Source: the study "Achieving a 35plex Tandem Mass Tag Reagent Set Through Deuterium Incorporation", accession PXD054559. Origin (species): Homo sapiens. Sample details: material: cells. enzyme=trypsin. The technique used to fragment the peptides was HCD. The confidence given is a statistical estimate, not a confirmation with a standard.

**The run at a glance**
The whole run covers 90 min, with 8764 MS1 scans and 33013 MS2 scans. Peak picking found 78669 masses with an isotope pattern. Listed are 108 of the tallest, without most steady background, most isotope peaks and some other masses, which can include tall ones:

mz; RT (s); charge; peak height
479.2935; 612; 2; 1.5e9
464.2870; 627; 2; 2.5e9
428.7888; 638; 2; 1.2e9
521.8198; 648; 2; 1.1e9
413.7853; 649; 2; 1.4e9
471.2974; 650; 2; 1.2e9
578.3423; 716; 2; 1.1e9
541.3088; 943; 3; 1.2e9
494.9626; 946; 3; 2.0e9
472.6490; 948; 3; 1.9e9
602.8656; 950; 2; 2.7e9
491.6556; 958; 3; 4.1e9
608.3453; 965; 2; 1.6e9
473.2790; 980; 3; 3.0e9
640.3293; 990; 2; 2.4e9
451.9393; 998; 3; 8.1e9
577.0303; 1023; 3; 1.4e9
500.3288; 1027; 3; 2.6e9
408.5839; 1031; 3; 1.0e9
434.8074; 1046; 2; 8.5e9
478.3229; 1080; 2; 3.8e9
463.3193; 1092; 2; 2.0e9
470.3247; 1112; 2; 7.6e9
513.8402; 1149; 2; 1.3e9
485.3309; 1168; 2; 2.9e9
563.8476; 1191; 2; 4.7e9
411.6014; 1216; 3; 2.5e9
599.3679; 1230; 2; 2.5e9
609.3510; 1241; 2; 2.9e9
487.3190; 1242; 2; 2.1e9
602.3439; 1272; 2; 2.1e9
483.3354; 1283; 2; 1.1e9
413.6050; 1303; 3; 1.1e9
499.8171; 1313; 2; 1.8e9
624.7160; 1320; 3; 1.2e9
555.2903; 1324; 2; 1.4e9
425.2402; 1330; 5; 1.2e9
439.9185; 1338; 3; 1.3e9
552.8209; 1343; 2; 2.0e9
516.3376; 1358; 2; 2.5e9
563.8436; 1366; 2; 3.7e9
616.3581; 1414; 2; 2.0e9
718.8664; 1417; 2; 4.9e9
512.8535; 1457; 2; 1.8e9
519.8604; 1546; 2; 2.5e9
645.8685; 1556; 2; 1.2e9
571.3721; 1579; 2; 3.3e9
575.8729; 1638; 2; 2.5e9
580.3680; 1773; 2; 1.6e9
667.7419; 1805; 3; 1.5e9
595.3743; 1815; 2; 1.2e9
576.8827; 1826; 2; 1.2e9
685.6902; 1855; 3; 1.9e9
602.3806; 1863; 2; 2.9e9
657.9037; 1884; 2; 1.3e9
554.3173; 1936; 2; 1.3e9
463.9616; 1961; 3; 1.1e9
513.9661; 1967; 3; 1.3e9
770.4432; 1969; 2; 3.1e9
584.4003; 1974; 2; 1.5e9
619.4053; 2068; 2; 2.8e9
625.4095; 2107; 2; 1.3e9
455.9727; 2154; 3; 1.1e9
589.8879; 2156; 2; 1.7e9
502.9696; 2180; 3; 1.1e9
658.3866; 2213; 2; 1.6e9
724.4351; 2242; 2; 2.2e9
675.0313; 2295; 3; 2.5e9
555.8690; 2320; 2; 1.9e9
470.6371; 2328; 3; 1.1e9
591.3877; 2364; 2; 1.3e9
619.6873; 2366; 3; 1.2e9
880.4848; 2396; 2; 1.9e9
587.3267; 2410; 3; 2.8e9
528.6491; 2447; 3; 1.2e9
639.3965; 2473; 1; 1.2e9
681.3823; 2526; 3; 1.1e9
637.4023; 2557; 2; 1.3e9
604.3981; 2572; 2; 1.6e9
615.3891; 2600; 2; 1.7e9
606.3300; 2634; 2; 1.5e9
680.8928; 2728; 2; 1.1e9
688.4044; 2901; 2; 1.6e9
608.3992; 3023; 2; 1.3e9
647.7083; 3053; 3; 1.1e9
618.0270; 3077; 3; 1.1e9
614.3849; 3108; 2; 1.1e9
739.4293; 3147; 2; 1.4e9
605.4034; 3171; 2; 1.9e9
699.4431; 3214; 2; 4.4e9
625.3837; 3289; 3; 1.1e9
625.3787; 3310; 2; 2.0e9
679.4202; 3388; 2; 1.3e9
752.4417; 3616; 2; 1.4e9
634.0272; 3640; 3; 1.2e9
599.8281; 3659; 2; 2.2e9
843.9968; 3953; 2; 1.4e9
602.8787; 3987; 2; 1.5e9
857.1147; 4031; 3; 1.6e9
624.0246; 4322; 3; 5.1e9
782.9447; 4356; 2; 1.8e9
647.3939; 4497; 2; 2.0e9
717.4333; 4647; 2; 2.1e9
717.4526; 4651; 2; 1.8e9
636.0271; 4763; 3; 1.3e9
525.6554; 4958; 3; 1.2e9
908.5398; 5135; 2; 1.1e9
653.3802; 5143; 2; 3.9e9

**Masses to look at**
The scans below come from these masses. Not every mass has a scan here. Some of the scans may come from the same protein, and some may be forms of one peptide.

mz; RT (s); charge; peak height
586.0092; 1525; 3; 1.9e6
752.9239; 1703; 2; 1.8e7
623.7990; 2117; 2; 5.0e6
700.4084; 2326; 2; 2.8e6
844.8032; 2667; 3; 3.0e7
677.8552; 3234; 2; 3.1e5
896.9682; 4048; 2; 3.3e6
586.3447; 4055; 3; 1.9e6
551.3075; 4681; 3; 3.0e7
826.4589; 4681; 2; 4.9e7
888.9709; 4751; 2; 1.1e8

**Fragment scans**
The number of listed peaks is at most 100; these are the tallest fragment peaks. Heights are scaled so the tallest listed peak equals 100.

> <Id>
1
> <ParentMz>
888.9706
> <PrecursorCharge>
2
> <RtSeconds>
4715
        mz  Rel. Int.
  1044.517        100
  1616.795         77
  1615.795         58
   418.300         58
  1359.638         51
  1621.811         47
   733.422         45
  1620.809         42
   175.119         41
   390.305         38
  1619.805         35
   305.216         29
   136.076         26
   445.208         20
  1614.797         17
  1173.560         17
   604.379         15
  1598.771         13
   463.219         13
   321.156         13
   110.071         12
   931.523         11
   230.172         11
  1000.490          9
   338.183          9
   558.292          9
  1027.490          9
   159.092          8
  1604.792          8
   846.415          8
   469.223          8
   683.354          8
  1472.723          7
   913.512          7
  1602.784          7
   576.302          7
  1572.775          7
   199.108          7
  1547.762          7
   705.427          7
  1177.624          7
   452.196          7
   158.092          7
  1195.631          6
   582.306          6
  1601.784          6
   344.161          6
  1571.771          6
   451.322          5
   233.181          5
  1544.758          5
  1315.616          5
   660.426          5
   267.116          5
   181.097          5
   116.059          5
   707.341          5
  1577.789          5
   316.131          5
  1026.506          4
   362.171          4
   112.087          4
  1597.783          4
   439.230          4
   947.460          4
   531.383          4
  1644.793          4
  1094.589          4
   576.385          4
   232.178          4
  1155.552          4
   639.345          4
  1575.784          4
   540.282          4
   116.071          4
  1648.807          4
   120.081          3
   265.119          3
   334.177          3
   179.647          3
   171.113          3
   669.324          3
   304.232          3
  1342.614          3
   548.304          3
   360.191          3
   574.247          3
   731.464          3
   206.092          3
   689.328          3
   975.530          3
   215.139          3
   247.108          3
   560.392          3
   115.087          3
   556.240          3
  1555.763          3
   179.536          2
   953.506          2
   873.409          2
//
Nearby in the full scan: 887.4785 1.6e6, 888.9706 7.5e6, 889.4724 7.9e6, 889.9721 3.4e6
Fragment ions: 175.119 is y1, 338.183 is y2, 469.223 is y3, 582.306 is y4, 683.354 is y5, 846.415 is y6, 947.460 is y7, 1044.517 is y8, 1173.560 is y9, 1359.638 is y10, 418.300 is b1, 604.379 is b2, 733.422 is b3, 931.523 is b5, 1094.589 is b6, 1195.631 is b7, 158.092 is y1-NH3, 321.156 is y2-NH3, 452.196 is y3-NH3, 1026.506 is y8-H2O, 1027.490 is y8-NH3, 1155.552 is y9-H2O, 1342.614 is y10-NH3, 913.512 is b5-H2O, 1177.624 is b7-H2O, 390.305 is a1, 576.385 is a2, 705.427 is a3, 171.113 is int PT-CO, 181.097 is int PT-H2O, 199.108 is int PT, 215.139 is int TI, 247.108 is int TY-H2O, 265.119 is int TY, 316.131 is int WE, 344.161 is int PTY-H2O, 362.171 is int PTY, 463.219 is int PTYT, 576.302 is int PTYTI, 707.341 is int PTYTIM, 112.087 is immonium R-NH3, 136.076 is immonium Y, 159.092 is immonium W, 305.216 is whole tag
Candidate peptides:
#1 (tmtpro)-IWEPTYTIMYR - almost certain, 99%
Source protein: E3 ubiquitin-protein ligase HECTD1 (HECTD1, Q9ULT8)

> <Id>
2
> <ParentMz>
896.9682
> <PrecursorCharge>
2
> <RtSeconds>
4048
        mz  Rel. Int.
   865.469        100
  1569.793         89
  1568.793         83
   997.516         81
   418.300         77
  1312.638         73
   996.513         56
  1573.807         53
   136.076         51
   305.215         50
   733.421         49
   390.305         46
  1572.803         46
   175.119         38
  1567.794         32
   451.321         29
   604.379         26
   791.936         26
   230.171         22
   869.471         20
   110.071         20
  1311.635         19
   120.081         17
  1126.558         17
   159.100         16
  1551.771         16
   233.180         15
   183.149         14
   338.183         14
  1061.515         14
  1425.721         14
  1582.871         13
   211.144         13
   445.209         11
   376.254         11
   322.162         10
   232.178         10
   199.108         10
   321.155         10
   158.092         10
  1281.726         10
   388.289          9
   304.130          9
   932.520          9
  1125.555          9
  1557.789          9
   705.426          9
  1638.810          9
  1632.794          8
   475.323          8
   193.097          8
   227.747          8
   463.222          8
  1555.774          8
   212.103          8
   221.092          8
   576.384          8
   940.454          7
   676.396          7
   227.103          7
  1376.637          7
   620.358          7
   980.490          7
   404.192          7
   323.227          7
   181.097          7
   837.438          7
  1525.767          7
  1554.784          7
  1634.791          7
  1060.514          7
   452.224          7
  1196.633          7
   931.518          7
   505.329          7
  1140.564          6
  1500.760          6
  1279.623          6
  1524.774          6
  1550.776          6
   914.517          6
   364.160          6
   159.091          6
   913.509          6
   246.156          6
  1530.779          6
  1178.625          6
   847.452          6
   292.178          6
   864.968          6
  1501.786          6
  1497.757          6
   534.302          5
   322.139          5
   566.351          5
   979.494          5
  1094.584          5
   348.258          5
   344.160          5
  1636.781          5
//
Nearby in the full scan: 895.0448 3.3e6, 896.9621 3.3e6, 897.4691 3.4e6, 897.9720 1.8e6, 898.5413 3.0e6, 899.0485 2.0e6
Compared with scan 1, this peptide measures about 16.00 Da heavier. Shared peaks include scan 1's b1, b2, b3, b5, b6, y1 and y2. Moved by the same mass: scan 1's y8 to 1060.514.
Fragment ions: 175.119 is y1, 338.183 is y2, 1060.514 is y8, 418.300 is b1, 604.379 is b2, 733.421 is b3, 931.518 is b5, 1094.584 is b6, 158.092 is y1-NH3, 321.155 is y2-NH3, 534.302 is y4-CH4SO, 996.513 is y8-CH4SO, 1125.555 is y9-CH4SO, 1311.635 is y10-CH4SO, 913.509 is b5-H2O, 390.305 is a1, 576.384 is a2, 705.426 is a3, 864.968 is p-CH4SO^2, 463.222 is int PTYT, 136.076 is immonium Y, 159.091 is immonium W, 305.215 is whole tag, 914.517 is b5-H2O isotope
Candidate peptides:
#1 (tmtpro)-IWEPTYTIM(ox)YR - almost certain, 99%
Source protein: E3 ubiquitin-protein ligase HECTD1 (HECTD1, Q9ULT8)

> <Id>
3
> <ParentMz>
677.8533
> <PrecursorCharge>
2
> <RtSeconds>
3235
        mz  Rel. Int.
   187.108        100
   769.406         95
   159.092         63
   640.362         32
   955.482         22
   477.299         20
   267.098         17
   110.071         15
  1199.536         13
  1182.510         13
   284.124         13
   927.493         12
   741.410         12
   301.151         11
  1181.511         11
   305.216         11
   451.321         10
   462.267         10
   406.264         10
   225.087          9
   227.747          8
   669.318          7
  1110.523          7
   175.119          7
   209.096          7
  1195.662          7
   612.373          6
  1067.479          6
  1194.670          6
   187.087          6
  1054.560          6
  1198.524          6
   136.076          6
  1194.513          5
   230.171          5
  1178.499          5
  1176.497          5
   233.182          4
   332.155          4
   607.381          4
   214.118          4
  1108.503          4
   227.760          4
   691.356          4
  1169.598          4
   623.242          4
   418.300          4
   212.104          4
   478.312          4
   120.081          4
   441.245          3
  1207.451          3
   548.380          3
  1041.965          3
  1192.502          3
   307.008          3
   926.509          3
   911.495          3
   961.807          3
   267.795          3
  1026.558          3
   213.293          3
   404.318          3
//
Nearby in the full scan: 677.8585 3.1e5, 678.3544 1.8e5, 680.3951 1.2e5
Fragment ions: 187.108 is y2, 301.151 is y3, 406.264 is b1, 477.299 is b2, 640.362 is b3, 769.406 is b4, 955.482 is b5, 1054.560 is b6, 284.124 is y3-NH3, 612.373 is a3, 741.410 is a4, 927.493 is a5, 1026.558 is a6, 212.104 is int NP, 214.118 is int VN, 136.076 is immonium Y, 159.092 is immonium W, 305.216 is whole tag
Candidate peptides:
#1 (tmtpro)-TAYEWVNPA - almost certain, 99%
Source protein: E3 ubiquitin-protein ligase HECTD1 (HECTD1, Q9ULT8)

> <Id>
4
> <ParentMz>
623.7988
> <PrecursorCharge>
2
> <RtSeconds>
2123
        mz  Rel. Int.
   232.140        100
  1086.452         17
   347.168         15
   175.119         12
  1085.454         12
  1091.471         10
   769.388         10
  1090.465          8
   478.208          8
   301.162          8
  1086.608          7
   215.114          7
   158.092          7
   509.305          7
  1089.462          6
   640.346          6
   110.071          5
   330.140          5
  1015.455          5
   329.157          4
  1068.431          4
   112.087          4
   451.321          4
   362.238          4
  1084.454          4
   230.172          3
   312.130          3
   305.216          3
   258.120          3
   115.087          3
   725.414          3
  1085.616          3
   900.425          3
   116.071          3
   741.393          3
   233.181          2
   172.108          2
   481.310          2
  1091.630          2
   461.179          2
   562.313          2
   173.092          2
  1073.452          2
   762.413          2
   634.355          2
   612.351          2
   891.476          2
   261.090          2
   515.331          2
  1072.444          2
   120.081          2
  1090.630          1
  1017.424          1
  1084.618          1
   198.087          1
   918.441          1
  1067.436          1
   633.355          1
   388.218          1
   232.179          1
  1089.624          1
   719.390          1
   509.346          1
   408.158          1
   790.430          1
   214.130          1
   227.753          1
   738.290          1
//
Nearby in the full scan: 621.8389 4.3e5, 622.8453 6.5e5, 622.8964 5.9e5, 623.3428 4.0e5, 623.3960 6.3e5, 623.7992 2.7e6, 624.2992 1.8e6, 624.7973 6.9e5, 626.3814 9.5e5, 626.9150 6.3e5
Fragment ions: 175.119 is y1, 232.140 is y2, 347.168 is y3, 478.208 is y4, 738.290 is y6, 362.238 is b1, 509.305 is b2, 640.346 is b3, 769.388 is b4, 900.425 is b5, 1015.455 is b6, 158.092 is y1-NH3, 214.130 is y2-H2O, 215.114 is y2-NH3, 329.157 is y3-H2O, 330.140 is y3-NH3, 461.179 is y4-NH3, 481.310 is a2, 612.351 is a3, 741.393 is a4, 261.090 is int ME, 408.158 is int FME, 112.087 is immonium R-NH3, 120.081 is immonium F, 305.216 is whole tag
Candidate peptides:
#1 (tmtpro)-GFMEMN(deam)GR - almost certain, 99%
Source protein: Lipid droplet-regulating VLDL assembly factor AUP1 (AUP1, Q9Y679)

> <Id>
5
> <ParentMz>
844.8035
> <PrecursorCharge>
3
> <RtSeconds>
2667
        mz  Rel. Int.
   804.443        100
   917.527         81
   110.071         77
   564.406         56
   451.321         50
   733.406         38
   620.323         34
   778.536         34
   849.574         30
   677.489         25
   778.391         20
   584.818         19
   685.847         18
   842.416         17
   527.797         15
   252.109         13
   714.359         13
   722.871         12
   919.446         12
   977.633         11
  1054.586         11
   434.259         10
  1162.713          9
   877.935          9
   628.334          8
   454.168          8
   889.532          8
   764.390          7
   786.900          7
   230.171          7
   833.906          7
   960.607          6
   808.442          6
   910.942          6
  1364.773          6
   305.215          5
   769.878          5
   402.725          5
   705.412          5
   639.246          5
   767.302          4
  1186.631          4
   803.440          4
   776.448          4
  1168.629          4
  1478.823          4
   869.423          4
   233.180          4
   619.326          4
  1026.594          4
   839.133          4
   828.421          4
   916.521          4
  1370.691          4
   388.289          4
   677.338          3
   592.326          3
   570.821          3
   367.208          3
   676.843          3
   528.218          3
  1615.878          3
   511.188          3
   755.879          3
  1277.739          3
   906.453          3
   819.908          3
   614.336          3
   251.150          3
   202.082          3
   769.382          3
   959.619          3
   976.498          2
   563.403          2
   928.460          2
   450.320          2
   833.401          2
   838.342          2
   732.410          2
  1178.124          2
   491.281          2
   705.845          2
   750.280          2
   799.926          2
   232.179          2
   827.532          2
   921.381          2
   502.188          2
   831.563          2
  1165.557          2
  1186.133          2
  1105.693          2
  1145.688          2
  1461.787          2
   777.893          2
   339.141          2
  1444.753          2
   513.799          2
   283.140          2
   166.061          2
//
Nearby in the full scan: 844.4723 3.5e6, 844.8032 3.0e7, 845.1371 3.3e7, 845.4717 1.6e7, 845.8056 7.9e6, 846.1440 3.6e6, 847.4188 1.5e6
Fragment ions: 451.321 is y1, 564.406 is y2, 677.489 is y3, 778.536 is y4, 849.574 is y5, 977.633 is y6, 1105.693 is y7, 1162.713 is y8, 1277.739 is y9, 1364.773 is y10, 1478.823 is y11, 1615.878 is y12, 808.442 is y12^2, 434.259 is b1, 491.281 is b2, 620.323 is b3, 733.406 is b4, 804.443 is b5, 917.527 is b6, 1054.586 is b7, 527.797 is b7^2, 1168.629 is b8, 584.818 is b8^2, 628.334 is b9^2, 1370.691 is b10, 685.847 is b10^2, 714.359 is b11^2, 778.391 is b12^2, 842.416 is b13^2, 877.935 is b14^2, 928.460 is b15^2, 831.563 is y5-H2O, 959.619 is y6-H2O, 960.607 is y6-NH3, 1145.688 is y8-NH3, 1461.787 is y11-NH3, 799.926 is y12-NH3^2, 619.326 is b9-H2O^2, 676.843 is b10-H2O^2, 677.338 is b10-NH3^2, 705.845 is b11-NH3^2, 769.382 is b12-H2O^2, 769.878 is b12-NH3^2, 833.906 is b13-NH3^2, 869.423 is b14-NH3^2, 919.446 is b15-H2O^2, 976.498 is b16-NH3^2, 592.326 is a3, 705.412 is a4, 776.448 is a5, 889.532 is a6, 1026.594 is a7, 839.133 is p-NH3^3, 202.082 is int NS, 251.150 is int IH, 252.109 is int HN, 339.141 is int HNS, 454.168 is int HNSD, 110.071 is immonium H, 305.215 is whole tag
Candidate peptides:
#1 (tmtpro)-EGEIAIHNSDGQQATILK(tmtpro) - almost certain, 99%
Source protein: E3 ubiquitin-protein ligase HECTD1 (HECTD1, Q9ULT8)

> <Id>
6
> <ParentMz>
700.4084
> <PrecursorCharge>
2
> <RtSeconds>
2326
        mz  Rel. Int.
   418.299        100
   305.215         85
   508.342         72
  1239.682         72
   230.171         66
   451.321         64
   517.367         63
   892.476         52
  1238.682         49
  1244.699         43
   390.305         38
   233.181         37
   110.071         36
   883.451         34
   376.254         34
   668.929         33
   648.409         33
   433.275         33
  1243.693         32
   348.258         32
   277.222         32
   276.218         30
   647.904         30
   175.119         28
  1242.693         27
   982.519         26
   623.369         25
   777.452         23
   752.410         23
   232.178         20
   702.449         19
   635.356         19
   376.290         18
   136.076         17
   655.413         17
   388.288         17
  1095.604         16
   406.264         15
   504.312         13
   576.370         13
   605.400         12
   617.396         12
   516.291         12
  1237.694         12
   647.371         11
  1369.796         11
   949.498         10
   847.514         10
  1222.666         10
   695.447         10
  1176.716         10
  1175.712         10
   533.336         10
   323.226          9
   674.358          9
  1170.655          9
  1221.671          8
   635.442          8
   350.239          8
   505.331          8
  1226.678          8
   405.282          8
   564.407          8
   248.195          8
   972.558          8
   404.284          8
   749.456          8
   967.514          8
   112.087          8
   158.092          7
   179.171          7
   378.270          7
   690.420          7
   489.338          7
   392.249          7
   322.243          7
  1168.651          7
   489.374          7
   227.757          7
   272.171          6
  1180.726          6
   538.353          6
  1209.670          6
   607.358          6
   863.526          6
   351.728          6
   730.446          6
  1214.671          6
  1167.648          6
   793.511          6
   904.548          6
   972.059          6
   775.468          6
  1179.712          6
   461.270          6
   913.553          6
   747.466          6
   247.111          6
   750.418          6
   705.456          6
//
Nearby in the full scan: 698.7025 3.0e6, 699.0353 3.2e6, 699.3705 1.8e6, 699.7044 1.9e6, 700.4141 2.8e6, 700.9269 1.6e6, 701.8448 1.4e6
Fragment ions: 451.321 is y1, 508.342 is y2, 623.369 is y3, 752.410 is y4, 883.451 is y5, 982.519 is y6, 418.299 is b1, 517.367 is b2, 648.409 is b3, 777.452 is b4, 892.476 is b5, 949.498 is b6, 390.305 is a1, 489.374 is a2, 749.456 is a4, 305.215 is whole tag
Candidate peptides:
#1 (tmtpro)-LVMEDGK(tmtpro) - almost certain, 99%
Source protein: Glutamine--tRNA ligase (QARS1, P47897)

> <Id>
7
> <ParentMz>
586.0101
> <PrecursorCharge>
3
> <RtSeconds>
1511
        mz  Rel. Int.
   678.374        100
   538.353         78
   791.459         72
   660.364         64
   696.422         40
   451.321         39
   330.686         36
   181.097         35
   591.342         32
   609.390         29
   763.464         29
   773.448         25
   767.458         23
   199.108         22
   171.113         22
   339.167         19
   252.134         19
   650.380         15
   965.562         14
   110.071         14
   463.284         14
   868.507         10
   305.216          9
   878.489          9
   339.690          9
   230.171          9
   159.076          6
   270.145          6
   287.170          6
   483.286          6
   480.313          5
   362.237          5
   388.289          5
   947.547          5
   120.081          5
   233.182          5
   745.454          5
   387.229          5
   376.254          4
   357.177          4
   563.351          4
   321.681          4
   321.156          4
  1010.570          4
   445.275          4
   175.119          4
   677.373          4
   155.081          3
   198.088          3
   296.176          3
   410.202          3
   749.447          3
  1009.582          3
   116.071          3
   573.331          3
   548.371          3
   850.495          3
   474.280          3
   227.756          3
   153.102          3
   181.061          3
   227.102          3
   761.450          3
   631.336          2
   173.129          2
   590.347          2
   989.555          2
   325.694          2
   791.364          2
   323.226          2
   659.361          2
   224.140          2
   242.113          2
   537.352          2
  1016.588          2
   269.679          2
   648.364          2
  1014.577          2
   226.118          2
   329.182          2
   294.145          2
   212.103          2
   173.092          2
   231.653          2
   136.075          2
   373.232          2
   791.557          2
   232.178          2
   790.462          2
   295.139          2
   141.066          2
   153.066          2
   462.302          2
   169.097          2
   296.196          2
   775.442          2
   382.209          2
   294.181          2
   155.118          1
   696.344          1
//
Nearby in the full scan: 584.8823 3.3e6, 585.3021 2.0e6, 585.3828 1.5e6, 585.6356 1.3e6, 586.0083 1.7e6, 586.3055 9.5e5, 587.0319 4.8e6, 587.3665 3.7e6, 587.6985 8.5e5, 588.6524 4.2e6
Fragment ions: 451.321 is y1, 538.353 is y2, 269.679 is y2^2, 609.390 is y3, 696.422 is y4, 767.458 is y5, 868.507 is y6, 965.562 is y7, 483.286 is y7^2, 362.237 is b1, 463.284 is b2, 591.342 is b3, 678.374 is b4, 791.459 is b5, 989.555 is b7, 296.196 is y3-H2O^2, 749.447 is y5-H2O, 850.495 is y6-H2O, 947.547 is y7-H2O, 474.280 is y7-H2O^2, 445.275 is b2-H2O, 573.331 is b3-H2O, 660.364 is b4-H2O, 773.448 is b5-H2O, 563.351 is a3, 650.380 is a4, 763.464 is a5, 141.066 is int AS-H2O, 155.081 is int TA-H2O, 159.076 is int AS, 171.113 is int PT-CO, 173.092 is int TA, 181.097 is int PT-H2O, 199.108 is int PT, 252.134 is int PTA-H2O, 270.145 is int PTA, 329.182 is int QSL, 357.177 is int PTAS, 305.216 is whole tag
Candidate peptides:
#1 (tmtpro)-GTQSLPTASASK(tmtpro) - almost certain, 99%
Source protein: Lipid droplet-regulating VLDL assembly factor AUP1 (AUP1, Q9Y679)

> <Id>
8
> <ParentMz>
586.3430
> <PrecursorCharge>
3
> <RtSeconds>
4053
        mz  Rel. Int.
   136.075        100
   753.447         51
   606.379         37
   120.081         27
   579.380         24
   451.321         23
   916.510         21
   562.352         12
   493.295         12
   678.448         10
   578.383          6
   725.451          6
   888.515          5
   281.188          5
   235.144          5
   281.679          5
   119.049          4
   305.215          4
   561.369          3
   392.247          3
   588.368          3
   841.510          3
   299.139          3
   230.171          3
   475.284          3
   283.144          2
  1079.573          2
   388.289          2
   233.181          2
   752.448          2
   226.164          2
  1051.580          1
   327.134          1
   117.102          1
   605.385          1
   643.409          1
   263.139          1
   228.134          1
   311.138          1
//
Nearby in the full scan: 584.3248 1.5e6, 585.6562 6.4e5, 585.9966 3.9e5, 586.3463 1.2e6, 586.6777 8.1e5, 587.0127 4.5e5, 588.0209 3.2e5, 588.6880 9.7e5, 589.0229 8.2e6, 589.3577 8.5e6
Fragment ions: 451.321 is y1, 226.164 is y1^2, 579.380 is y2, 678.448 is y3, 841.510 is y4, 392.247 is b1, 493.295 is b2, 606.379 is b3, 753.447 is b4, 916.510 is b5, 1079.573 is b6, 561.369 is y2-H2O, 562.352 is y2-NH3, 281.679 is y2-NH3^2, 475.284 is b2-H2O, 588.368 is b3-H2O, 578.383 is a3, 725.451 is a4, 888.515 is a5, 1051.580 is a6, 228.134 is int VQ, 235.144 is int YV-CO, 263.139 is int YV, 283.144 is int FY-CO, 299.139 is int YY-CO, 311.138 is int FY, 327.134 is int YY, 120.081 is immonium F, 136.075 is immonium Y, 305.215 is whole tag
Candidate peptides:
#1 (tmtpro)-STIFYYVQK(tmtpro) - almost certain, 99%
Source protein: E3 ubiquitin-protein ligase HECTD1 (HECTD1, Q9ULT8)

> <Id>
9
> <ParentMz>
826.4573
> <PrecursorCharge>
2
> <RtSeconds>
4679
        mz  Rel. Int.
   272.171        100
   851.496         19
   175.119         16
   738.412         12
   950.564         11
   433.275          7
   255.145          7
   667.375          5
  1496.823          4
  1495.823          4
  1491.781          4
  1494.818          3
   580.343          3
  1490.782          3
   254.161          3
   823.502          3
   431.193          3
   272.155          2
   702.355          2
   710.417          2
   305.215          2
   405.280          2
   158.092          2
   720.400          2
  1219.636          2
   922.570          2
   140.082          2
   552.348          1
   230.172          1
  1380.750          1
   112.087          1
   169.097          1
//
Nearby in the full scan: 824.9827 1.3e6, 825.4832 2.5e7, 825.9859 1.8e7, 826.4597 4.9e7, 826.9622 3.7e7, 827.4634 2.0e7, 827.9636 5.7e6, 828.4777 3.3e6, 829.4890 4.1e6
Fragment ions: 175.119 is y1, 272.171 is y2, 702.355 is y6, 433.275 is b1, 580.343 is b2, 667.375 is b3, 738.412 is b4, 851.496 is b5, 950.564 is b6, 1380.750 is b10, 158.092 is y1-NH3, 254.161 is y2-H2O, 255.145 is y2-NH3, 720.400 is b4-H2O, 405.280 is a1, 552.348 is a2, 710.417 is a4, 823.502 is a5, 922.570 is a6, 169.097 is int PA, 431.193 is int PAFD, 112.087 is immonium R-NH3, 305.215 is whole tag
Candidate peptides:
#1 (tmtpro)-QFSALVPAFDPR - almost certain, 99%
Source protein: E3 ubiquitin-protein ligase HECTD1 (HECTD1, Q9ULT8)

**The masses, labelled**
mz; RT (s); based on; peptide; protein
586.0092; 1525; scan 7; (tmtpro)-GTQSLPTASASK(tmtpro); AUP1
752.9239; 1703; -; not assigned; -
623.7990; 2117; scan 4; (tmtpro)-GFMEMN(deam)GR; AUP1
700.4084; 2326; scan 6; (tmtpro)-LVMEDGK(tmtpro); QARS1
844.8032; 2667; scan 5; (tmtpro)-EGEIAIHNSDGQQATILK(tmtpro); HECTD1
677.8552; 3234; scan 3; (tmtpro)-TAYEWVNPA; HECTD1
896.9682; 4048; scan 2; (tmtpro)-IWEPTYTIM(ox)YR; HECTD1
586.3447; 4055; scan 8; (tmtpro)-STIFYYVQK(tmtpro); HECTD1
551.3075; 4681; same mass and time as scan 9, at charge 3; (tmtpro)-QFSALVPAFDPR; HECTD1
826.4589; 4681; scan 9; (tmtpro)-QFSALVPAFDPR; HECTD1
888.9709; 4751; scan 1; (tmtpro)-IWEPTYTIMYR; HECTD1

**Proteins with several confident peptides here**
- Scans 1, 2, 3, 5, 8 and 9: 5 peptides of E3 ubiquitin-protein ligase HECTD1 (HECTD1, Q9ULT8). These scans cover residues 765-782, 1086-1094, 1770-1781, 1841-1849 and 1867-1877 of its 2610 residues.
- Scans 4 and 7: 2 peptides of Lipid droplet-regulating VLDL assembly factor AUP1 (AUP1, Q9Y679). These scans cover residues 128-135 and 348-359 of its 410 residues.